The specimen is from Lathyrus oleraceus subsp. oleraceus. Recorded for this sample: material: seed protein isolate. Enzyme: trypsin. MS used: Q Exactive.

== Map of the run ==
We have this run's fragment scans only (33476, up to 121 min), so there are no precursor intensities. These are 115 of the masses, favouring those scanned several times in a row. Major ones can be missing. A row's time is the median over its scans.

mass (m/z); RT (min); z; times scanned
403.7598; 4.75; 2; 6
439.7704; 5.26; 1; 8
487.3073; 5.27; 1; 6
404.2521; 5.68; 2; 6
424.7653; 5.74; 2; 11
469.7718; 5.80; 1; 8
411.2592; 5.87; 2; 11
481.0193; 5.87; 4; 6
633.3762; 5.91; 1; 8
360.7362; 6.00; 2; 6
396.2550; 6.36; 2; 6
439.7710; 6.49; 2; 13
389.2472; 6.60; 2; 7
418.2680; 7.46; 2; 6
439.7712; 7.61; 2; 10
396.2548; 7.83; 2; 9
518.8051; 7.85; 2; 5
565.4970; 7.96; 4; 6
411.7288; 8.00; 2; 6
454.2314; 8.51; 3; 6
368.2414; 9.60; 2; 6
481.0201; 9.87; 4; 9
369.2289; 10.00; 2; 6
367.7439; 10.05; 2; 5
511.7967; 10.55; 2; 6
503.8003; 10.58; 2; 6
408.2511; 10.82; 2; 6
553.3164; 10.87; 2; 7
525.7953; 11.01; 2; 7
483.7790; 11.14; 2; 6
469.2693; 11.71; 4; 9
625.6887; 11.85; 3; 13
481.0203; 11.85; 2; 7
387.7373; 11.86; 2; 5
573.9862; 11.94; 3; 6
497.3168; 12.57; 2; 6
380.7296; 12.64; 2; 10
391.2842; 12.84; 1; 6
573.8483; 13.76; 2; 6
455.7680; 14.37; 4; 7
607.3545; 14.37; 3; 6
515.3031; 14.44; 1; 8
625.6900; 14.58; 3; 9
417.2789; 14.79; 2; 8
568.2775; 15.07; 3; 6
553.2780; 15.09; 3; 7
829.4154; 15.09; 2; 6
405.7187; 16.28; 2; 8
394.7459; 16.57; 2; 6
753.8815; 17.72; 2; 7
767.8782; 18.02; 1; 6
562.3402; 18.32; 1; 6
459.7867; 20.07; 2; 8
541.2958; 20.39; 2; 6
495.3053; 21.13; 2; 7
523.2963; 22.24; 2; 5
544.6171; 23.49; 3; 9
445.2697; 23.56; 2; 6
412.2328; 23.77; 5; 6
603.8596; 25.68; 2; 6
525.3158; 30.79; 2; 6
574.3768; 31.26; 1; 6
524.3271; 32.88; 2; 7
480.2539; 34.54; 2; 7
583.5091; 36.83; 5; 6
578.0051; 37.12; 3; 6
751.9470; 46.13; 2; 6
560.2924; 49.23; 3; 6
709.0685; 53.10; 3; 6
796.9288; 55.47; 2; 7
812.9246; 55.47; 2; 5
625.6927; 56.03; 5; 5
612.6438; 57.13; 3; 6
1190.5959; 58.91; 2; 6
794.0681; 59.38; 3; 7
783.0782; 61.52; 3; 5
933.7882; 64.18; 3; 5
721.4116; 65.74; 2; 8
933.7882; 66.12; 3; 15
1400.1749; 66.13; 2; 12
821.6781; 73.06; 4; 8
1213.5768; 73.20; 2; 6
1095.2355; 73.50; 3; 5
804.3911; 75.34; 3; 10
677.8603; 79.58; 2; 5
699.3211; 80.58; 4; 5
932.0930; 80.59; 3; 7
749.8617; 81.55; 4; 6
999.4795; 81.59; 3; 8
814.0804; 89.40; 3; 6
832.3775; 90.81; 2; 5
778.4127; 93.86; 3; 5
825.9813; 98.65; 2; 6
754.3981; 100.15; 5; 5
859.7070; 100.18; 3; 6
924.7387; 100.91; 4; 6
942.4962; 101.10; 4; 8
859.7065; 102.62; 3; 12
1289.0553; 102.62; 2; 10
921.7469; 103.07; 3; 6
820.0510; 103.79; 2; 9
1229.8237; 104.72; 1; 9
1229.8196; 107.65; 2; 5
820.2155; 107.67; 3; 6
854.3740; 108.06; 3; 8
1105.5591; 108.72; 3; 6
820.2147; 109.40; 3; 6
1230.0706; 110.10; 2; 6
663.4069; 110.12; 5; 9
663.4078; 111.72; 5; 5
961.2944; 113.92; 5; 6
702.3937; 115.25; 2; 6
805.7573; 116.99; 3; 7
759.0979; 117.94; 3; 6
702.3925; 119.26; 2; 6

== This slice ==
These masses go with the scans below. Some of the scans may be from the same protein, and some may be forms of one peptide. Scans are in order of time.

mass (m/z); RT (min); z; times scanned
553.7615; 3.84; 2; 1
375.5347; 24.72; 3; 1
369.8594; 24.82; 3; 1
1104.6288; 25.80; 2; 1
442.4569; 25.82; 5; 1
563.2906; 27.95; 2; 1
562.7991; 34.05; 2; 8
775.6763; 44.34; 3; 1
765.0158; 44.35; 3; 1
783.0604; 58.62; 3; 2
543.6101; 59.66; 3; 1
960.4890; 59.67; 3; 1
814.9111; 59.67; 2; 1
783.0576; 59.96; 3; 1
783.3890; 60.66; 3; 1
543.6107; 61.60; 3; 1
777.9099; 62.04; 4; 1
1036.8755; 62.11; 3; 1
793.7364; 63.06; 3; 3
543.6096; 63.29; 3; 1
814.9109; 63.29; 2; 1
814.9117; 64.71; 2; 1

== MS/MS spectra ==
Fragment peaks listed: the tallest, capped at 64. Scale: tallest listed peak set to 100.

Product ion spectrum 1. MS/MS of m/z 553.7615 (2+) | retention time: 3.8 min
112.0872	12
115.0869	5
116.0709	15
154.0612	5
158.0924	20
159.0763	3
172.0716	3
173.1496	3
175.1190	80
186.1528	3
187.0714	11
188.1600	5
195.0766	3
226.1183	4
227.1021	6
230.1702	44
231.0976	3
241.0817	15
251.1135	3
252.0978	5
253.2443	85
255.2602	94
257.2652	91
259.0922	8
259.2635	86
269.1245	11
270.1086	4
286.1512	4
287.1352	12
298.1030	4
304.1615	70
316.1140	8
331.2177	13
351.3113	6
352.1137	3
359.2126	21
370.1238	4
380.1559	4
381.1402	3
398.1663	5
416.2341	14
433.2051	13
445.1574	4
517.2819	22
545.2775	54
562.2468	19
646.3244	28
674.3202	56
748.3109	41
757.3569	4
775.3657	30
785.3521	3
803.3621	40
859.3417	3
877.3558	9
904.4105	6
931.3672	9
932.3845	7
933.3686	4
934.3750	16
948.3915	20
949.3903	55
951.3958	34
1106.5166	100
Fragment assignments: 175.1190: y1, 304.1615: y2, 433.2051: y3, 562.2468: y4, 748.3109: y6, 359.2126: b1, 416.2341: b2, 545.2775: b3, 674.3202: b4, 803.3621: b5, 158.0924: y1-NH3, 286.1512: y2-H2O, 287.1352: y2-NH3, 785.3521: b5-H2O, 331.2177: a1, 517.2819: a3, 646.3244: a4, 775.3657: a5, 1106.5166: parent, 298.1030: internal GEE-H2O, 316.1140: internal GEE, 445.1574: internal GEEE, 112.0872: imm. R-NH3, 230.1702: whole tag
Peptide matches: {"(tmt)-EGEEEER": 0.99}
Protein: Convicilin (cvc, Q9M3X6) (or a close relative)

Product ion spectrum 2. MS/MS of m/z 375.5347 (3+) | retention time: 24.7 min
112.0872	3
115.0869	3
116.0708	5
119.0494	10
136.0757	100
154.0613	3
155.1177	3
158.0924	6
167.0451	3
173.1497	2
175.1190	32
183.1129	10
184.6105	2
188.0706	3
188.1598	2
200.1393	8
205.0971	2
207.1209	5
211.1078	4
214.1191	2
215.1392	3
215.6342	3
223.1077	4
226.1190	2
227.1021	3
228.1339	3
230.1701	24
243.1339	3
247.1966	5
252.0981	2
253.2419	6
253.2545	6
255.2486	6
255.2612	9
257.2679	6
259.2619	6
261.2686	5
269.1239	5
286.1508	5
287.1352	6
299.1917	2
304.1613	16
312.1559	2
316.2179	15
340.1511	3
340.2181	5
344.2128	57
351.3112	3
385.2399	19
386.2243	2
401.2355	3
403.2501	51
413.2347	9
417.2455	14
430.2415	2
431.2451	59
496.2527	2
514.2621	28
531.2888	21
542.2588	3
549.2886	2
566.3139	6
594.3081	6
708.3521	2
Fragment assignments: 175.1190: y1, 304.1613: y2, 417.2455: y3, 531.2888: y4, 344.2128: b1, 431.2451: b2, 594.3081: b3, 708.3521: b4, 158.0924: y1-NH3, 286.1508: y2-H2O, 287.1352: y2-NH3, 514.2621: y4-NH3, 413.2347: b2-H2O, 316.2179: a1, 403.2501: a2, 566.3139: a3, 200.1393: internal NL-CO, 215.1392: internal LE-CO, 228.1339: internal NL, 243.1339: internal LE, 112.0872: imm. R-NH3, 136.0757: imm. Y, 230.1701: whole tag
Peptide matches: {"(tmt)-NSYNLER": 0.99}
Protein: Convicilin (cvc, Q9M3X6) (or a close relative)

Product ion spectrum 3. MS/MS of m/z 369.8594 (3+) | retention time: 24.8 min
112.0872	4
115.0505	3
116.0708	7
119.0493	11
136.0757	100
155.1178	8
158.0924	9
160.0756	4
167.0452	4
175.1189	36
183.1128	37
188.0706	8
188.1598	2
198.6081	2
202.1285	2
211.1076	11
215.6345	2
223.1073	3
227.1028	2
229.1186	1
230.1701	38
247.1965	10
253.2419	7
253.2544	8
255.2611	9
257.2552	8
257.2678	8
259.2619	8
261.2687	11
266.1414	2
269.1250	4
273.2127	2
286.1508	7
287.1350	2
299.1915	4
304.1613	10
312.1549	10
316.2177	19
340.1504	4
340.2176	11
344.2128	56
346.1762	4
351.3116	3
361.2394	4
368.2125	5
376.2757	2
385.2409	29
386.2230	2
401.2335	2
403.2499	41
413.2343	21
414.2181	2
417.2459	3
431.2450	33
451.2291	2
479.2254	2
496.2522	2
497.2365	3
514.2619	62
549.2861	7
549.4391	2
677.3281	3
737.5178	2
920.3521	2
Against scan 2, this peptide measures about 17.03 Da lighter. The peaks in common include scan 2's b1, b2, y1, y2 and y3. Shifted by that mass: that scan's y4 to 514.2619.
Fragment assignments: 175.1189: y1, 304.1613: y2, 417.2459: y3, 514.2619: y4, 677.3281: y5, 344.2128: b1, 431.2450: b2, 158.0924: y1-NH3, 286.1508: y2-H2O, 287.1350: y2-NH3, 496.2522: y4-H2O, 497.2365: y4-NH3, 413.2343: b2-H2O, 414.2181: b2-NH3, 316.2177: a1, 403.2499: a2, 183.1128: internal N(-nh3)L-CO, 211.1076: internal N(-nh3)L, 340.1504: internal N(-nh3)LE, 112.0872: imm. R-NH3, 136.0757: imm. Y, 230.1701: whole tag
Peptide matches: {"(tmt)-NSYN(-nh3)LER": 0.75}
Protein: Convicilin (cvc, Q9M3X6) (or a close relative), if the peptide is right

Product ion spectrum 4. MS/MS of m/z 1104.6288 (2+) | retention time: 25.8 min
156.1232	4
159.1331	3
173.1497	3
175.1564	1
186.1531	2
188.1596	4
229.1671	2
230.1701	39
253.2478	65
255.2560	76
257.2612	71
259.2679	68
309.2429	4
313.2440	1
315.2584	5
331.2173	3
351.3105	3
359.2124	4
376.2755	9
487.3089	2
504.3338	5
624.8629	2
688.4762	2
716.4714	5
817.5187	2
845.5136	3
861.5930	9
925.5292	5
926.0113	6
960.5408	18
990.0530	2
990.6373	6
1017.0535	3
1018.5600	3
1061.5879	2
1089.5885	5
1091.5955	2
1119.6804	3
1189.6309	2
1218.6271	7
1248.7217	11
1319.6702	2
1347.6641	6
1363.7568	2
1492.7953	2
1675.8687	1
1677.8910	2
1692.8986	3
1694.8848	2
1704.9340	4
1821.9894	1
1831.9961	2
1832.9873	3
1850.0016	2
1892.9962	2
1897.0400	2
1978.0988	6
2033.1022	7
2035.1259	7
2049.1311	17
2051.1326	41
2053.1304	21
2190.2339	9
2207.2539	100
Fragment assignments: 376.2755: y1, 504.3338: y2, 861.5930: y3, 990.6373: y4, 1119.6804: y5, 1248.7217: y6, 624.8629: y6²⁺, 1363.7568: y7, 1492.7953: y8, 925.5292: y9²⁺, 359.2124: b1, 716.4714: b2, 845.5136: b3, 960.5408: b4, 1089.5885: b5, 1218.6271: b6, 1347.6641: b7, 1704.9340: b8, 1832.9873: b9, 487.3089: y2-NH3, 331.2173: a1, 688.4762: a2, 817.5187: a3, 1061.5879: a5, 1319.6702: a7, 230.1701: whole tag
Peptide matches: {"(tmt)-EK(tmt)EDEEEK(tmt)QK(tmt)": 0.99}
Protein: Convicilin (cvc, Q9M3X6)

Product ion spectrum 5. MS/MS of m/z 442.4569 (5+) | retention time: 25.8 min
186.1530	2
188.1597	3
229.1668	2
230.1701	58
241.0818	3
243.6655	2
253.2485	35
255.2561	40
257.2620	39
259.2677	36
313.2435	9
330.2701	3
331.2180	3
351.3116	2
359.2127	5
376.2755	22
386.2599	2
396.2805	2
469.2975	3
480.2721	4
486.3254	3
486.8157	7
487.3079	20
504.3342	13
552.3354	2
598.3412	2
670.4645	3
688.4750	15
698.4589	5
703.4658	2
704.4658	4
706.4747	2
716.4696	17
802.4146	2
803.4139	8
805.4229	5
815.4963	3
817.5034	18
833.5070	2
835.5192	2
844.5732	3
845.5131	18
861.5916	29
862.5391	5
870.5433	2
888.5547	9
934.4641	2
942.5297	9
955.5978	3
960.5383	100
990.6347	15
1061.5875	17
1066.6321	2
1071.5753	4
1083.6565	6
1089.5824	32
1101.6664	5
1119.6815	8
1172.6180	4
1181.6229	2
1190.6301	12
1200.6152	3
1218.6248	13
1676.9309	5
The same neutral mass as scan 4, in a different charge state and at about the same time. The peaks in common include scan 4's b4, b5, b6, y1, y2, y3, y4 and y5.
Fragment assignments: 376.2755: y1, 504.3342: y2, 861.5916: y3, 990.6347: y4, 1119.6815: y5, 359.2127: b1, 716.4696: b2, 845.5131: b3, 960.5383: b4, 1089.5824: b5, 1218.6248: b6, 486.3254: y2-H2O, 487.3079: y2-NH3, 844.5732: y3-NH3, 486.8157: y4-H2O²⁺, 1101.6664: y5-H2O, 698.4589: b2-H2O, 942.5297: b4-H2O, 1071.5753: b5-H2O, 1200.6152: b6-H2O, 331.2180: a1, 688.4750: a2, 1061.5875: a5, 1190.6301: a6, 230.1701: whole tag
Peptide matches: {"(tmt)-EK(tmt)EDEEEK(tmt)QK(tmt)": 0.99}
Protein: Convicilin (cvc, Q9M3X6)

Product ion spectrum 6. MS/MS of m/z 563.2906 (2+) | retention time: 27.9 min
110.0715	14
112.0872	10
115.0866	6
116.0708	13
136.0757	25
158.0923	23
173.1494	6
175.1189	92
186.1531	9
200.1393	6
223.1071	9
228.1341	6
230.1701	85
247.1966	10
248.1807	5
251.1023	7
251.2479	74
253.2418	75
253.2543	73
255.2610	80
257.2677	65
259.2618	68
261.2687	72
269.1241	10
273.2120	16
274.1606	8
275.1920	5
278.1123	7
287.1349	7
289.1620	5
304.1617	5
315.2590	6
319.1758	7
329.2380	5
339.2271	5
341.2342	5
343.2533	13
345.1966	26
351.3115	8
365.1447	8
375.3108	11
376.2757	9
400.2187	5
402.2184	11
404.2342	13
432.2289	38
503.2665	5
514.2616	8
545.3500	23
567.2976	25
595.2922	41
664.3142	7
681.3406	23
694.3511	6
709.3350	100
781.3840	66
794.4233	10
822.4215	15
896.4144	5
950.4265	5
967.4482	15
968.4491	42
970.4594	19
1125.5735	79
Against scan 2, the neutral mass is about 0.98 Da heavier. The peaks in common include that scan's y1 and y2. Moved by the same mass: that scan's b1 to 345.1966, b2 to 432.2289, b3 to 595.2922, b4 to 709.3350.
Fragment assignments: 175.1189: y1, 304.1617: y2, 694.3511: y5, 781.3840: y6, 345.1966: b1, 432.2289: b2, 595.2922: b3, 709.3350: b4, 822.4215: b5, 158.0923: y1-NH3, 287.1349: y2-NH3, 400.2187: y3-NH3, 514.2616: y4-NH3, 404.2342: a2, 567.2976: a3, 681.3406: a4, 794.4233: a5, 1125.5735: parent, 365.1447: internal SYN, 112.0872: imm. R-NH3, 136.0757: imm. Y, 230.1701: whole tag
Peptide matches: {"(tmt)-N(deam)SYNLER": 0.99}
Protein: Convicilin (cvc, Q9M3X6) (or a close relative)

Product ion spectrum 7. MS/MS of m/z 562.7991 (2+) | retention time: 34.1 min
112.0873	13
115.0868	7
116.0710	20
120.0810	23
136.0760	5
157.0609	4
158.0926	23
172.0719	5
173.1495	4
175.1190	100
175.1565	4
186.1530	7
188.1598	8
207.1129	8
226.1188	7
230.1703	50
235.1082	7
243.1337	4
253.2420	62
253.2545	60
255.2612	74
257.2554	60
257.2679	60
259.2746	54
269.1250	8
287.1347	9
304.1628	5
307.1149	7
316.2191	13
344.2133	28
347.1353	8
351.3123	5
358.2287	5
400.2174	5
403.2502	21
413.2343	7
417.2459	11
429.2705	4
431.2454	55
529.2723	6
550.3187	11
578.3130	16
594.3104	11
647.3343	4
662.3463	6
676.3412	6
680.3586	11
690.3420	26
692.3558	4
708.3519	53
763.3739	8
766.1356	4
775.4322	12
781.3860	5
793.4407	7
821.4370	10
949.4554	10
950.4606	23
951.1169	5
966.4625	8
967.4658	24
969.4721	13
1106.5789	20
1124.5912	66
Same neutral mass as scan 2, in a different charge state, but 9 min later. Shared peaks include that scan's b1, b2, b3, b4, y1, y2 and y3.
Fragment assignments: 175.1190: y1, 304.1628: y2, 417.2459: y3, 781.3860: y6, 344.2133: b1, 431.2454: b2, 594.3104: b3, 708.3519: b4, 821.4370: b5, 158.0926: y1-NH3, 287.1347: y2-NH3, 400.2174: y3-NH3, 676.3412: y5-H2O, 763.3739: y6-H2O, 413.2343: b2-H2O, 690.3420: b4-H2O, 316.2191: a1, 403.2502: a2, 680.3586: a4, 793.4407: a5, 1124.5912: parent, 112.0873: imm. R-NH3, 136.0760: imm. Y, 230.1703: whole tag
Peptide matches: {"(tmt)-NSYNLER": 0.99}
Protein: Convicilin (cvc, Q9M3X6) (or a close relative)

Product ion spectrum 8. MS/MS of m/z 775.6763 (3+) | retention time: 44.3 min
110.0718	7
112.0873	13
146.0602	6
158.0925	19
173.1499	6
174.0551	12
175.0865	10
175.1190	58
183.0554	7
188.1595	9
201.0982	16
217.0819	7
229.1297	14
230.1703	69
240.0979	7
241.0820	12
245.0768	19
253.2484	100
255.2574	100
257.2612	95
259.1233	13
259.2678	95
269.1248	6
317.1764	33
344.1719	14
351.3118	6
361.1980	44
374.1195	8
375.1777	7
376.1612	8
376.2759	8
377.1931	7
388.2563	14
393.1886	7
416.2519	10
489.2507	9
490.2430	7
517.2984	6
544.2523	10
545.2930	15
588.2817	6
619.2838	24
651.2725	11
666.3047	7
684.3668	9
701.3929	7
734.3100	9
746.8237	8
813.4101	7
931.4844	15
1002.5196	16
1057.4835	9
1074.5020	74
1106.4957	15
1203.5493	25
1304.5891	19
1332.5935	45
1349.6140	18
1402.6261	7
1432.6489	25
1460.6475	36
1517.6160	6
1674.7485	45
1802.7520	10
Fragment assignments: nothing assigned
Peptide matches: none found

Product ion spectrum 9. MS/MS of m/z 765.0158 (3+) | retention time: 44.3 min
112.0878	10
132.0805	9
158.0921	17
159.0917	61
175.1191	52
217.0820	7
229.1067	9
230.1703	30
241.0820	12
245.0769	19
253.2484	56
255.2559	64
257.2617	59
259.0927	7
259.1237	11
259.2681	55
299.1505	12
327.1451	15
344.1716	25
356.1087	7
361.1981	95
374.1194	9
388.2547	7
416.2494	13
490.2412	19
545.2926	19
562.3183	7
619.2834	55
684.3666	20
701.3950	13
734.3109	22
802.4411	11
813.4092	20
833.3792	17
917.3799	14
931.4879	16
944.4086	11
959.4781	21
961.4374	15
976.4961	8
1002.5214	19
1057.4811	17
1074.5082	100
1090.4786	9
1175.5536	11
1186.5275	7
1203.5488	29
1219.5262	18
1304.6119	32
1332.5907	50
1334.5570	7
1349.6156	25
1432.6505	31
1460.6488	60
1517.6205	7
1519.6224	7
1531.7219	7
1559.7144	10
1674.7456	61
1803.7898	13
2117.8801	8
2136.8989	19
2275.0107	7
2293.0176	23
Fragment assignments: 175.1191: y1, 361.1981: y2, 490.2412: y3, 619.2834: y4, 734.3109: y5, 833.3792: y6, 961.4374: y7, 1090.4786: y8, 1219.5262: y9, 1334.5570: y10, 416.2494: b1, 545.2926: b2, 701.3950: b3, 959.4781: b5, 1074.5082: b6, 1203.5488: b7, 1332.5907: b8, 1460.6488: b9, 1559.7144: b10, 1674.7456: b11, 1803.7898: b12, 158.0921: y1-NH3, 344.1716: y2-NH3, 944.4086: y7-NH3, 684.3666: b3-NH3, 813.4092: b4-NH3, 1057.4811: b6-NH3, 1186.5275: b7-NH3, 388.2547: a1, 931.4879: a5, 1175.5536: a7, 1432.6505: a9, 1531.7219: a10, 2293.0176: parent, 217.0820: internal ED-CO, 241.0820: internal EE-H2O, 245.0769: internal ED, 259.0927: internal EE, 356.1087: internal EED-H2O, 374.1194: internal EED, 112.0878: imm. R-NH3, 159.0917: imm. W, 230.1703: whole tag
Peptide matches: {"(tmt)-WEREEDEEQVDEEWR": 0.99}
Protein: Convicilin (cvc, Q9M3X6)

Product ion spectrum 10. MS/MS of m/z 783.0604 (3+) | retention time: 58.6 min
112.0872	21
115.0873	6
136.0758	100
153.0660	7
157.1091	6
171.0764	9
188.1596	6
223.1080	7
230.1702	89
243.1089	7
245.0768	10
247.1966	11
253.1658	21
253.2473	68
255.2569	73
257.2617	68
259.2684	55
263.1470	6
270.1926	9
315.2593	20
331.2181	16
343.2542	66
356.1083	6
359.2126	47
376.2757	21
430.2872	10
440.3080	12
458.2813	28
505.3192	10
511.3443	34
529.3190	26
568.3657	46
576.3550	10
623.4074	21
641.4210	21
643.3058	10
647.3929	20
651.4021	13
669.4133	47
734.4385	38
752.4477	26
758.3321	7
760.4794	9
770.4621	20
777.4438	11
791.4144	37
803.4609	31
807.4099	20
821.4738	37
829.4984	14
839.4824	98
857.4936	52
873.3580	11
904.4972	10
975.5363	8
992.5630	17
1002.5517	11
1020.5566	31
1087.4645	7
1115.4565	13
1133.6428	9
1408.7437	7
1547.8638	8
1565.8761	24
Fragment assignments: nothing assigned
Peptide matches: unidentified

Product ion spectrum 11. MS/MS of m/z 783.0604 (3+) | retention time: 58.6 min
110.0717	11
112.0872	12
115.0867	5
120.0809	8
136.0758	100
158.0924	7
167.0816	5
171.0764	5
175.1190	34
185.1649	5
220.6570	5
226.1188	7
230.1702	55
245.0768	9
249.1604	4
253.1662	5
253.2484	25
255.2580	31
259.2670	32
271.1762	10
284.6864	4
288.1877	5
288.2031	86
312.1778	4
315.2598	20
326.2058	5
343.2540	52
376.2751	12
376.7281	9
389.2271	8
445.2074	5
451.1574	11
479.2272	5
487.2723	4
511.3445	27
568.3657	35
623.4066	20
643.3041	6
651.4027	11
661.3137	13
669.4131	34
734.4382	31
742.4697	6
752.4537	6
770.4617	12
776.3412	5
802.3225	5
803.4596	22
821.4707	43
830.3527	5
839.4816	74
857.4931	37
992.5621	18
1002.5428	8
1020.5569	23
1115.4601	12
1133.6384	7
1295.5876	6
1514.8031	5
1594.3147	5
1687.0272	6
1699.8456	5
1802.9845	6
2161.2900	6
Fragment assignments: nothing assigned
Peptide matches: unassigned

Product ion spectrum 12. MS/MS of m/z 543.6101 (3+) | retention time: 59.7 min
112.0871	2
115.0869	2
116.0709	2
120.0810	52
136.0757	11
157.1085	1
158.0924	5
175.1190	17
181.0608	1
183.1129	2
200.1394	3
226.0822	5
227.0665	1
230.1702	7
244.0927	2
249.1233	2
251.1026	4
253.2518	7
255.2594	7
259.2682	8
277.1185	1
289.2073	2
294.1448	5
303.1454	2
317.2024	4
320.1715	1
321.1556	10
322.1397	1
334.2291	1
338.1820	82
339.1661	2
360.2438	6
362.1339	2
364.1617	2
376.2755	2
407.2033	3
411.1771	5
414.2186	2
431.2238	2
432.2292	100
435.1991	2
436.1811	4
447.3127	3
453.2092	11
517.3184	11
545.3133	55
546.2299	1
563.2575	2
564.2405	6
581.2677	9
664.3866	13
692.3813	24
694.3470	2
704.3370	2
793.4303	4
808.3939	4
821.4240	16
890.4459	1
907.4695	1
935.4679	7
Fragment assignments: 175.1190: y1, 338.1820: y2, 453.2092: y3, 581.2677: y4, 694.3470: y5, 808.3939: y6, 317.2024: b1, 432.2292: b2, 545.3133: b3, 692.3813: b4, 821.4240: b5, 935.4679: b6, 157.1085: y1-H2O, 158.0924: y1-NH3, 320.1715: y2-H2O, 321.1556: y2-NH3, 435.1991: y3-H2O, 436.1811: y3-NH3, 563.2575: y4-H2O, 564.2405: y4-NH3, 339.1661: y5-NH3²⁺, 414.2186: b2-H2O, 289.2073: a1, 517.3184: a3, 664.3866: a4, 793.4303: a5, 907.4695: a6, 226.0822: internal EN-H2O, 244.0927: internal EN, 249.1233: internal FE-CO, 277.1185: internal FE, 112.0871: imm. R-NH3, 120.0810: imm. F, 136.0757: imm. Y, 230.1702: whole tag
Peptide matches: {"(tmt)-SDLFENLQN(deam)YR": 0.99}
Protein: Convicilin (cvc, Q9M3X6) (or a close relative)

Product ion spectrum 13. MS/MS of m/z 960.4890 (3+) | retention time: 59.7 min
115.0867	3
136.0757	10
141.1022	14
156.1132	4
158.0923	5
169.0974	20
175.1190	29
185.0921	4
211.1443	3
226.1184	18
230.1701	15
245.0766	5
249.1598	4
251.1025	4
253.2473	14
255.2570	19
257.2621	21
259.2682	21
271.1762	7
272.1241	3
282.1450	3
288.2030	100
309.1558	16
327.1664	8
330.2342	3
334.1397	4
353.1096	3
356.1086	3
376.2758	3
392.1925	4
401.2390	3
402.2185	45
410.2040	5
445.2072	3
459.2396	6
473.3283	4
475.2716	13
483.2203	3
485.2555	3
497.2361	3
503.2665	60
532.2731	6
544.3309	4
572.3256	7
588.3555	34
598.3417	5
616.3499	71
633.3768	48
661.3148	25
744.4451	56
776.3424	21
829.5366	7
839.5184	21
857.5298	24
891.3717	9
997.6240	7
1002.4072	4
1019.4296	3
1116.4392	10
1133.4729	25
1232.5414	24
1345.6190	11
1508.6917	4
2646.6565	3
Fragment assignments: 175.1190: y1, 288.2030: y2, 532.2731: y4, 661.3148: y5, 776.3424: y6, 891.3717: y7, 1019.4296: y8, 1133.4729: y9, 1232.5414: y10, 1345.6190: y11, 1508.6917: y12, 744.4451: b5, 857.5298: b6, 158.0923: y1-NH3, 271.1762: y2-NH3, 1002.4072: y8-NH3, 1116.4392: y9-NH3, 839.5184: b6-H2O, 829.5366: a6, 141.1022: internal PA-CO, 169.0974: internal PA, 211.1443: internal IP, 226.1184: internal PAG, 245.0766: internal DE, 251.1025: internal SY, 327.1664: internal PAGT, 136.0757: imm. Y, 230.1701: whole tag
Peptide matches: {"GDTIK(tmt)IPAGTTSYLVNQDDEEDLR": 0.50, "GDTIK(tmt)LPAGTTSYLVNQDDEEDLR": 0.50}
I/L variants: identical fragment masses.
Protein: Convicilin (cvc, Q9M3X6) (or a close relative)

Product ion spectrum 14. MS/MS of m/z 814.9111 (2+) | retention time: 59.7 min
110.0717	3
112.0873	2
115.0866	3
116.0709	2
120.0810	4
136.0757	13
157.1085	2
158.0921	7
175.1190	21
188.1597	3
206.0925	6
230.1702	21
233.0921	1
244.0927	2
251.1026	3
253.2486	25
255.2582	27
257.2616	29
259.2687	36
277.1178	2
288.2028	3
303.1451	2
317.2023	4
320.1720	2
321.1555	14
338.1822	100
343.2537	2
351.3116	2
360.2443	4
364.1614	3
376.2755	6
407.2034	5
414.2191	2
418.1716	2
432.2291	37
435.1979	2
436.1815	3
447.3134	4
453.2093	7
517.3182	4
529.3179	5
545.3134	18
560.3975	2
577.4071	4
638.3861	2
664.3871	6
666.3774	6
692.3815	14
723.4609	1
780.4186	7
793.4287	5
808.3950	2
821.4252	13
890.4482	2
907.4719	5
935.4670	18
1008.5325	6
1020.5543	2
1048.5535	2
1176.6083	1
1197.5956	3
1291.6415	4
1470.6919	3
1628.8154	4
Same neutral mass as scan 12, in a different charge state and at about the same time. Shared peaks include that scan's b3, b4, b5, b6, y1, y2, y3 and y6.
Fragment assignments: 175.1190: y1, 338.1822: y2, 453.2093: y3, 808.3950: y6, 1197.5956: y9, 317.2023: b1, 432.2291: b2, 545.3134: b3, 692.3815: b4, 821.4252: b5, 935.4670: b6, 1048.5535: b7, 1176.6083: b8, 1291.6415: b9, 157.1085: y1-H2O, 158.0921: y1-NH3, 320.1720: y2-H2O, 321.1555: y2-NH3, 435.1979: y3-H2O, 436.1815: y3-NH3, 414.2191: b2-H2O, 517.3182: a3, 664.3871: a4, 793.4287: a5, 907.4719: a6, 1020.5543: a7, 1628.8154: parent, 244.0927: internal EN, 277.1178: internal FE, 112.0873: imm. R-NH3, 120.0810: imm. F, 136.0757: imm. Y, 230.1702: whole tag
Peptide matches: {"(tmt)-SDLFENLQN(deam)YR": 0.99}
Protein: Convicilin (cvc, Q9M3X6) (or a close relative)

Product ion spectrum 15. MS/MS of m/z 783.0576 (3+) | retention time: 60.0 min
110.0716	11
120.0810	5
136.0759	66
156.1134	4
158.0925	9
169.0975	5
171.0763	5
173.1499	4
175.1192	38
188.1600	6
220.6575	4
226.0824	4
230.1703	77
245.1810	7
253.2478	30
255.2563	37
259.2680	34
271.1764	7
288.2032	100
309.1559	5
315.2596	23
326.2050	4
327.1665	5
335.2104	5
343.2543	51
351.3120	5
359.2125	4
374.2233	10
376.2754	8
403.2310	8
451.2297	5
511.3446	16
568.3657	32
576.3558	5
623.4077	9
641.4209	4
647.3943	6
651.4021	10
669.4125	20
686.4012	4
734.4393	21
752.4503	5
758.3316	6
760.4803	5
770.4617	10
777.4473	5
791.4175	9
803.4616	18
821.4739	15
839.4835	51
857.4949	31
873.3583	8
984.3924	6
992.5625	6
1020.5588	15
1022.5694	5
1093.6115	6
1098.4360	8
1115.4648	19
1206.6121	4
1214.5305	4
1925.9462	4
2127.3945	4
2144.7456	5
Fragment assignments: 175.1192: y1, 288.2032: y2, 403.2310: y3, 758.3316: y6, 873.3583: y7, 1115.4648: y9, 1214.5305: y10, 343.2543: b1, 511.3446: b3, 568.3657: b4, 669.4125: b5, 770.4617: b6, 857.4949: b7, 1020.5588: b8, 158.0925: y1-NH3, 271.1764: y2-NH3, 984.3924: y8-NH3, 1098.4360: y9-NH3, 651.4021: b5-H2O, 752.4503: b6-H2O, 839.4835: b7-H2O, 315.2596: a1, 641.4209: a5, 992.5625: a8, 169.0975: internal PA, 327.1665: internal PAGT, 136.0759: imm. Y, 230.1703: whole tag
Peptide matches: {"(tmt)-IPAGTTSYLVNQDD(-h2o)EEDLR": 0.30, "(tmt)-LPAGTTSYLVNQDD(-h2o)EEDLR": 0.30, "(tmt)-IPAGTTSYLVNQDDE(-h2o)EDLR": 0.10, "(tmt)-IPAGTTSYLVNQDDEE(-h2o)DLR": 0.10}
Protein: Convicilin (cvc, Q9M3X6) (or a close relative)

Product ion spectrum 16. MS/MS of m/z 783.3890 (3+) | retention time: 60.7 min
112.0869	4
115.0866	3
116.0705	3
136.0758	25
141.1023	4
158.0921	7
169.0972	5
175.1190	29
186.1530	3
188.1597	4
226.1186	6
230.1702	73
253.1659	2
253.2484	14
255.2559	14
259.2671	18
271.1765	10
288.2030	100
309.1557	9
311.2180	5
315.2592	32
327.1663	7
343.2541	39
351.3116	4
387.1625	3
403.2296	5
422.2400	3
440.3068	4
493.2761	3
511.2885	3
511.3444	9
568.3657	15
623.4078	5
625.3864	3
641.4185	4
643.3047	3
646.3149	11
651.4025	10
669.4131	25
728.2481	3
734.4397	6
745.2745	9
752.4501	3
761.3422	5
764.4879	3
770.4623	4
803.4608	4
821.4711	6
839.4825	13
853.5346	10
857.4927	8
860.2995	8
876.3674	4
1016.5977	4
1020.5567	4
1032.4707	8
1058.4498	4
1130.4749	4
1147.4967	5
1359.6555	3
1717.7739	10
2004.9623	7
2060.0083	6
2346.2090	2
Fragment assignments: 175.1190: y1, 288.2030: y2, 403.2296: y3, 343.2541: b1, 440.3068: b2, 511.3444: b3, 568.3657: b4, 669.4131: b5, 770.4623: b6, 857.4927: b7, 1020.5567: b8, 158.0921: y1-NH3, 271.1765: y2-NH3, 643.3047: y5-H2O, 651.4025: b5-H2O, 752.4501: b6-H2O, 839.4825: b7-H2O, 315.2592: a1, 641.4185: a5, 141.1023: internal PA-CO, 169.0972: internal PA, 226.1186: internal PAG, 327.1663: internal PAGT, 112.0869: imm. R-NH3, 136.0758: imm. Y, 230.1702: whole tag
Peptide matches: {"(tmt)-IPAGTTSYLVN(-nh3)QDDEEDLR": 0.35, "(tmt)-IPAGTTSYLVNQ(-nh3)DDEEDLR": 0.20, "(tmt)-LPAGTTSYLVNQ(-nh3)DDEEDLR": 0.20}
Protein: Convicilin (cvc, Q9M3X6) (or a close relative), if the peptide is right

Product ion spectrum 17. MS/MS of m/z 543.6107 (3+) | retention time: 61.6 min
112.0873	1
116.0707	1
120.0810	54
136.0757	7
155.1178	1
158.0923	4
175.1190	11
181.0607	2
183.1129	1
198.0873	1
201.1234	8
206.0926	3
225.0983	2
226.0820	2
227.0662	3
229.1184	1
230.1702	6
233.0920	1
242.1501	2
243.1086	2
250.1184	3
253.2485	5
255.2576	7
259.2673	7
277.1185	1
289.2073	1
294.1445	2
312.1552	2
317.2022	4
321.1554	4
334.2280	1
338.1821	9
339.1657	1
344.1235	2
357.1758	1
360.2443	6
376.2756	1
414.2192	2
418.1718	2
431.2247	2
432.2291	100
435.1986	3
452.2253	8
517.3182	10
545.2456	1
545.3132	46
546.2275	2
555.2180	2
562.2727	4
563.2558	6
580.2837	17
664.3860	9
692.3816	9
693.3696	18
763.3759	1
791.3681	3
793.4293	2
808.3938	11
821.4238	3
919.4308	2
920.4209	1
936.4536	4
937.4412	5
Same precursor as scan 12, but 2 min later. A modification may sit on another residue here, which would move the fragments between the two sites. Recurring here: that scan's b1, b2, b3, b4, b5, y1, y2 and y6.
Fragment assignments: 175.1190: y1, 338.1821: y2, 452.2253: y3, 580.2837: y4, 693.3696: y5, 808.3938: y6, 937.4412: y7, 317.2022: b1, 432.2291: b2, 545.3132: b3, 692.3816: b4, 821.4238: b5, 936.4536: b6, 158.0923: y1-NH3, 321.1554: y2-NH3, 435.1986: y3-NH3, 562.2727: y4-H2O, 563.2558: y4-NH3, 791.3681: y6-NH3, 414.2192: b2-H2O, 919.4308: b6-NH3, 289.2073: a1, 517.3182: a3, 664.3860: a4, 793.4293: a5, 201.1234: internal DL-CO, 229.1184: internal DL, 242.1501: internal LQ, 243.1086: internal QN, 277.1185: internal FE, 357.1758: internal N(deam)LQ, 112.0873: imm. R-NH3, 120.0810: imm. F, 136.0757: imm. Y, 230.1702: whole tag
Peptide matches: {"(tmt)-SDLFEN(deam)LQNYR": 0.99}
Protein: Convicilin (cvc, Q9M3X6) (or a close relative)

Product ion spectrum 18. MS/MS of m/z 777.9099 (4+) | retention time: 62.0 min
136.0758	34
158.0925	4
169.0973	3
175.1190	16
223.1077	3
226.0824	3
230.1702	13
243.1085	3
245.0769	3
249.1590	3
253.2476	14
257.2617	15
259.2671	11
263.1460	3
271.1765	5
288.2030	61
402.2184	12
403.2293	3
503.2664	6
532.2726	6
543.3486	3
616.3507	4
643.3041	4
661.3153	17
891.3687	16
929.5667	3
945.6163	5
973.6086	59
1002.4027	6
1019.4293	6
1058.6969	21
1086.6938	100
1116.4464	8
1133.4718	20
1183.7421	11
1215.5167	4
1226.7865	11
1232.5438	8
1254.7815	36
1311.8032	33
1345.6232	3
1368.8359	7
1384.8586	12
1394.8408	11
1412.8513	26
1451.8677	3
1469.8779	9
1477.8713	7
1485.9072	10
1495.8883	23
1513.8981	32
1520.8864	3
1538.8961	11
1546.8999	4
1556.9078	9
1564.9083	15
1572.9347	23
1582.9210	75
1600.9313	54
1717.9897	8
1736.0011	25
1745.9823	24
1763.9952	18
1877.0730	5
Fragment assignments: 175.1190: y1, 288.2030: y2, 403.2293: y3, 532.2726: y4, 661.3153: y5, 891.3687: y7, 1019.4293: y8, 1133.4718: y9, 1232.5438: y10, 1345.6232: y11, 402.2184: b2, 503.2664: b3, 616.3507: b4, 973.6086: b5, 1086.6938: b6, 1183.7421: b7, 1254.7815: b8, 1311.8032: b9, 1412.8513: b10, 1513.8981: b11, 1600.9313: b12, 1763.9952: b13, 1877.0730: b14, 158.0925: y1-NH3, 271.1765: y2-NH3, 643.3041: y5-H2O, 1002.4027: y8-NH3, 1116.4464: y9-NH3, 1215.5167: y10-NH3, 1394.8408: b10-H2O, 1495.8883: b11-H2O, 1582.9210: b12-H2O, 1745.9823: b13-H2O, 945.6163: a5, 1058.6969: a6, 1226.7865: a8, 1384.8586: a10, 1485.9072: a11, 1572.9347: a12, 1736.0011: a13, 169.0973: internal PA, 243.1085: internal NQ, 245.0769: internal DE, 136.0758: imm. Y, 230.1702: whole tag
Peptide matches: {"(tmt)-GDTIK(tmt)IPAGTTSYLVNQDDEEDLR": 0.50, "(tmt)-GDTIK(tmt)LPAGTTSYLVNQDDEEDLR": 0.50}
I/L variants: identical fragment masses.
Protein: Convicilin (cvc, Q9M3X6) (or a close relative)

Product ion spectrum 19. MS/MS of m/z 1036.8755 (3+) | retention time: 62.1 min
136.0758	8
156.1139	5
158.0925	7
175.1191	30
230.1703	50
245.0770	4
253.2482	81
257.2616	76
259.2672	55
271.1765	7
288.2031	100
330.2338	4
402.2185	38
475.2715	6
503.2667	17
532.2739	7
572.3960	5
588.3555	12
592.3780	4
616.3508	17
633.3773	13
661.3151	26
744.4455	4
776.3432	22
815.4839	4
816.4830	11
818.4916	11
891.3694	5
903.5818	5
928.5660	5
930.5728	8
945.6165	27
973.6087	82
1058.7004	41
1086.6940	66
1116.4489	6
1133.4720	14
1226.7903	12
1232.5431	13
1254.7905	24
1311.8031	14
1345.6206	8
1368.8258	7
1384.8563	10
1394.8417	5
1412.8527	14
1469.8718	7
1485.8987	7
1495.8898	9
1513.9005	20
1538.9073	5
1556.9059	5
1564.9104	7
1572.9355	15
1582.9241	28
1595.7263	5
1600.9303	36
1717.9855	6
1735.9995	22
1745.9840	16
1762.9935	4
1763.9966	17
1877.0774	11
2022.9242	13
Fragment assignments: 175.1191: y1, 288.2031: y2, 532.2739: y4, 661.3151: y5, 776.3432: y6, 891.3694: y7, 1133.4720: y9, 1232.5431: y10, 1345.6206: y11, 1595.7263: y13, 2022.9242: y18, 402.2185: b2, 503.2667: b3, 616.3508: b4, 973.6087: b5, 1086.6940: b6, 592.3780: b7²⁺, 1254.7905: b8, 1311.8031: b9, 1412.8527: b10, 1513.9005: b11, 1600.9303: b12, 1763.9966: b13, 1877.0774: b14, 158.0925: y1-NH3, 271.1765: y2-NH3, 1116.4489: y9-NH3, 1394.8417: b10-H2O, 1495.8898: b11-H2O, 1582.9241: b12-H2O, 1745.9840: b13-H2O, 475.2715: a3, 588.3555: a4, 945.6165: a5, 1058.7004: a6, 1226.7903: a8, 1384.8563: a10, 1485.8987: a11, 1572.9355: a12, 1735.9995: a13, 245.0770: internal DE, 572.3960: internal TIK(tmt), 136.0758: imm. Y, 230.1703: whole tag
Peptide matches: {"(tmt)-GDTIK(tmt)IPAGTTSYLVNQDDEEDLR": 0.50, "(tmt)-GDTIK(tmt)LPAGTTSYLVNQDDEEDLR": 0.50}
I/L variants: identical fragment masses.
Protein: Convicilin (cvc, Q9M3X6) (or a close relative)

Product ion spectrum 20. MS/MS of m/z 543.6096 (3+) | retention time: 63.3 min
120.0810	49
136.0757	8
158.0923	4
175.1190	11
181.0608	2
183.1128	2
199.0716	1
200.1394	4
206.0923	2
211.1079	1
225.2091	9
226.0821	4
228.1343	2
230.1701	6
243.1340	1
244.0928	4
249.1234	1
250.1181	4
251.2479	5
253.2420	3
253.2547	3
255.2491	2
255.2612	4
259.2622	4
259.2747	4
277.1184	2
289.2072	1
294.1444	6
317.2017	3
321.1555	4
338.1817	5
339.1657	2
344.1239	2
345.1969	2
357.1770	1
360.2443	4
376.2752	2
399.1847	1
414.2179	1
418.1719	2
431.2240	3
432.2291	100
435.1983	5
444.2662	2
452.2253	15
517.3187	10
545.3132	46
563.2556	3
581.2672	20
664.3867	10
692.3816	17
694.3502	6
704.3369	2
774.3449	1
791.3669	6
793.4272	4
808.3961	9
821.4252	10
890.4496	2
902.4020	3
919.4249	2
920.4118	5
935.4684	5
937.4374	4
The same neutral mass as scan 14, at another charge, but 4 min later. A modification may sit on another residue here, which would move the fragments between the two sites. The peaks in common include that scan's b2, b3, b4, b5, b6, y1, y2 and y6.
Fragment assignments: 175.1190: y1, 338.1817: y2, 452.2253: y3, 581.2672: y4, 694.3502: y5, 808.3961: y6, 937.4374: y7, 317.2017: b1, 432.2291: b2, 545.3132: b3, 692.3816: b4, 821.4252: b5, 935.4684: b6, 158.0923: y1-NH3, 321.1555: y2-NH3, 435.1983: y3-NH3, 563.2556: y4-H2O, 339.1657: y5-NH3²⁺, 791.3669: y6-NH3, 919.4249: y7-H2O, 920.4118: y7-NH3, 414.2179: b2-H2O, 289.2072: a1, 517.3187: a3, 664.3867: a4, 793.4272: a5, 200.1394: internal NL-CO, 226.0821: internal EN-H2O, 228.1343: internal NL, 243.1340: internal LQ(deam), 244.0928: internal EN, 249.1234: internal FE-CO, 277.1184: internal FE, 357.1770: internal ENL, 120.0810: imm. F, 136.0757: imm. Y, 230.1701: whole tag
Peptide matches: {"(tmt)-SDLFENLQ(deam)NYR": 0.99}
Protein: Convicilin (cvc, Q9M3X6) (or a close relative)

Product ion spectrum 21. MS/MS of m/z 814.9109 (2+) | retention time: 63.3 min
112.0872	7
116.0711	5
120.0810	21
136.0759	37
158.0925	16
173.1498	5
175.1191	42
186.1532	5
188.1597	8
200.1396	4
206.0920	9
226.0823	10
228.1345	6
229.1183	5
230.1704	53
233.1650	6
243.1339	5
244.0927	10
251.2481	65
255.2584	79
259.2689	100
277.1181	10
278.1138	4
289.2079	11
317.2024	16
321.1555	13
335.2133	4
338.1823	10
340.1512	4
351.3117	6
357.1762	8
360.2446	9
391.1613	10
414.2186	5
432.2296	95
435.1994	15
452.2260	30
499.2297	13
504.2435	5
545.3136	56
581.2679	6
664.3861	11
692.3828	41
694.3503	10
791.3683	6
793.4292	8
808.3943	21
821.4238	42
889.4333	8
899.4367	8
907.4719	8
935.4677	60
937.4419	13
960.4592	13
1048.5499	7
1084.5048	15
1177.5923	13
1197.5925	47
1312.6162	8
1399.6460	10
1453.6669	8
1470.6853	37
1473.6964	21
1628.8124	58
The same neutral mass as scan 20, at another charge and at about the same time. Recurring here: that scan's b6, y1, y2, y3, y4, y5, y6 and y7.
Fragment assignments: 175.1191: y1, 338.1823: y2, 452.2260: y3, 581.2679: y4, 694.3503: y5, 808.3943: y6, 937.4419: y7, 1084.5048: y8, 1197.5925: y9, 1312.6162: y10, 317.2024: b1, 432.2296: b2, 545.3136: b3, 692.3828: b4, 821.4238: b5, 935.4677: b6, 1048.5499: b7, 1177.5923: b8, 158.0925: y1-NH3, 321.1555: y2-NH3, 435.1994: y3-NH3, 791.3683: y6-NH3, 414.2186: b2-H2O, 289.2079: a1, 664.3861: a4, 793.4292: a5, 907.4719: a6, 1628.8124: parent, 200.1396: internal NL-CO, 226.0823: internal EN-H2O, 228.1345: internal NL, 229.1183: internal DL, 243.1339: internal LQ(deam), 244.0927: internal EN, 277.1181: internal FE, 278.1138: internal NY, 357.1762: internal ENL, 391.1613: internal FEN, 504.2435: internal LFEN, 112.0872: imm. R-NH3, 120.0810: imm. F, 136.0759: imm. Y, 230.1704: whole tag
Peptide matches: {"(tmt)-SDLFENLQ(deam)NYR": 0.99}
Protein: Convicilin (cvc, Q9M3X6) (or a close relative)

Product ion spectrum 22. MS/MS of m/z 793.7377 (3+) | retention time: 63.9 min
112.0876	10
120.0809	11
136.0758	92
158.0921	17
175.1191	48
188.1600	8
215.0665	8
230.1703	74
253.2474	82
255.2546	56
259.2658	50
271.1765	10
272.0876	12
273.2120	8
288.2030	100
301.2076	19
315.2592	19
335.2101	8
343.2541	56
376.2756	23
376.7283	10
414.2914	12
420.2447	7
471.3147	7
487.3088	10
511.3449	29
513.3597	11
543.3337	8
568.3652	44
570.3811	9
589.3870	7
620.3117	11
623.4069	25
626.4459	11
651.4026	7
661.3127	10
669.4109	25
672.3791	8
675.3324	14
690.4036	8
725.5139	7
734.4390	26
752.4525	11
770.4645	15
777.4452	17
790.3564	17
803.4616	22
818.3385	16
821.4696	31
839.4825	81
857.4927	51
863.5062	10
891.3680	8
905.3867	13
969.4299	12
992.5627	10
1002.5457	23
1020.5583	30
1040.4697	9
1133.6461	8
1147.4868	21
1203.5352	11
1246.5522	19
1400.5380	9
Fragment assignments: 175.1191: y1, 288.2030: y2, 675.3324: y5, 790.3564: y6, 905.3867: y7, 1147.4868: y9, 1246.5522: y10, 343.2541: b1, 511.3449: b3, 568.3652: b4, 669.4109: b5, 770.4645: b6, 857.4927: b7, 1020.5583: b8, 1133.6461: b9, 158.0921: y1-NH3, 271.1765: y2-NH3, 651.4026: b5-H2O, 752.4525: b6-H2O, 839.4825: b7-H2O, 1002.5457: b8-H2O, 315.2592: a1, 992.5627: a8, 112.0876: imm. R-NH3, 136.0758: imm. Y, 230.1703: whole tag
Peptide matches: {"(tmt)-IPAGTTSYLVNQDDEED(me)LR": 0.25, "(tmt)-IPAGTTSYLVNQDDEE(me)DLR": 0.20, "(tmt)-LPAGTTSYLVNQDDEE(me)DLR": 0.20, "(tmt)-IPAGTTSYLVNQDDE(me)EDLR": 0.20}
Protein: Convicilin (cvc, Q9M3X6) (or a close relative)

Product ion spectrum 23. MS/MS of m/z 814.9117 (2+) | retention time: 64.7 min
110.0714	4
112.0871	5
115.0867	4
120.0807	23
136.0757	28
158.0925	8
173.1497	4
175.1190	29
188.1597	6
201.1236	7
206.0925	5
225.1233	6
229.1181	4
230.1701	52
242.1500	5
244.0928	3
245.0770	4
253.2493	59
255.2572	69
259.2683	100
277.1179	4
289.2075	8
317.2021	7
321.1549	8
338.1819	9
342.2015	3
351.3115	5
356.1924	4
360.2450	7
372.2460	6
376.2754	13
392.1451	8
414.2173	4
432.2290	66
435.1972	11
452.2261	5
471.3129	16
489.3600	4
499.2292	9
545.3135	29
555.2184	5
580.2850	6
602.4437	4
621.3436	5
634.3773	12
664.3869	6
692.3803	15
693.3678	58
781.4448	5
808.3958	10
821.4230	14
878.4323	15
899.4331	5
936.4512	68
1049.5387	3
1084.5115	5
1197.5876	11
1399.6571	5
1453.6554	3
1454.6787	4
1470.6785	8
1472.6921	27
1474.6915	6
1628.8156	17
Same neutral mass as scan 12, in a different charge state, but 5 min later. A modification may sit on another residue here, which would move the fragments between the two sites. The peaks in common include scan 12's b1, b2, b3, b4, b5, y1, y2 and y6.
Fragment assignments: 175.1190: y1, 338.1819: y2, 452.2261: y3, 580.2850: y4, 693.3678: y5, 808.3958: y6, 1084.5115: y8, 1197.5876: y9, 317.2021: b1, 432.2290: b2, 545.3135: b3, 692.3803: b4, 821.4230: b5, 936.4512: b6, 1049.5387: b7, 158.0925: y1-NH3, 321.1549: y2-NH3, 435.1972: y3-NH3, 414.2173: b2-H2O, 289.2075: a1, 664.3869: a4, 1628.8156: parent, 201.1236: internal DL-CO, 229.1181: internal DL, 242.1500: internal LQ, 245.0770: internal EN(deam), 277.1179: internal FE, 356.1924: internal LQN, 392.1451: internal FEN(deam), 112.0871: imm. R-NH3, 120.0807: imm. F, 136.0757: imm. Y, 230.1701: whole tag
Peptide matches: {"(tmt)-SDLFEN(deam)LQNYR": 0.99}
Protein: Convicilin (cvc, Q9M3X6) (or a close relative)

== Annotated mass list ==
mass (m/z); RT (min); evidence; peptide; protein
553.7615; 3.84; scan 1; (tmt)-EGEEEER; cvc (or a close relative)
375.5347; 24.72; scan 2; (tmt)-NSYNLER; cvc (or a close relative)
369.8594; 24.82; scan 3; (tmt)-NSYN(-nh3)LER (uncertain); cvc (or a close relative), if the peptide is right
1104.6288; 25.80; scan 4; (tmt)-EK(tmt)EDEEEK(tmt)QK(tmt); cvc
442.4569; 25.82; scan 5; (tmt)-EK(tmt)EDEEEK(tmt)QK(tmt); cvc
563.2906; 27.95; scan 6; (tmt)-N(deam)SYNLER; cvc (or a close relative)
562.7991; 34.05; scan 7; (tmt)-NSYNLER; cvc (or a close relative)
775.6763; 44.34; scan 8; no label; -
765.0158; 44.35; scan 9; (tmt)-WEREEDEEQVDEEWR; cvc
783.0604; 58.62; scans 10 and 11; no label; -
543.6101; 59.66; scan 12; (tmt)-SDLFENLQN(deam)YR; cvc (or a close relative)
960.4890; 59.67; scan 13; GDTIK(tmt)IPAGTTSYLVNQDDEEDLR (I or L uncertain); cvc (or a close relative)
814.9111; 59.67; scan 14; (tmt)-SDLFENLQN(deam)YR; cvc (or a close relative)
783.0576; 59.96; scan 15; (tmt)-IPAGTTSYLVNQDD(-h2o)EEDLR (site uncertain); cvc (or a close relative)
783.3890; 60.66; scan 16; (tmt)-IPAGTTSYLVN(-nh3)QDDEEDLR (only a guess); cvc (or a close relative), if the peptide is right
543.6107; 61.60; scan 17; (tmt)-SDLFEN(deam)LQNYR; cvc (or a close relative)
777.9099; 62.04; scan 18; (tmt)-GDTIK(tmt)IPAGTTSYLVNQDDEEDLR (I or L uncertain); cvc (or a close relative)
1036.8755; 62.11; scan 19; (tmt)-GDTIK(tmt)IPAGTTSYLVNQDDEEDLR (I or L uncertain); cvc (or a close relative)
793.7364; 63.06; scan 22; (tmt)-IPAGTTSYLVNQDDEED(me)LR (site uncertain); cvc (or a close relative)
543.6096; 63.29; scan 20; (tmt)-SDLFENLQ(deam)NYR; cvc (or a close relative)
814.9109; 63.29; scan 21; (tmt)-SDLFENLQ(deam)NYR; cvc (or a close relative)
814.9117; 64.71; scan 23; (tmt)-SDLFEN(deam)LQNYR; cvc (or a close relative)

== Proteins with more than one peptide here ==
- Scans 1, 2, 4, 5, 6, 7, 9, 12, 13, 14, 15, 17, 18, 19, 20, 21, 22 and 23: 7 peptides of Convicilin (cvc, Q9M3X6). These scans cover residues 113-122, 142-156, 186-192, 231-241 and 282-312 of its 613 residues. 5 of the peptides could also come from a close relative. Scans 3 and 16 may belong here too.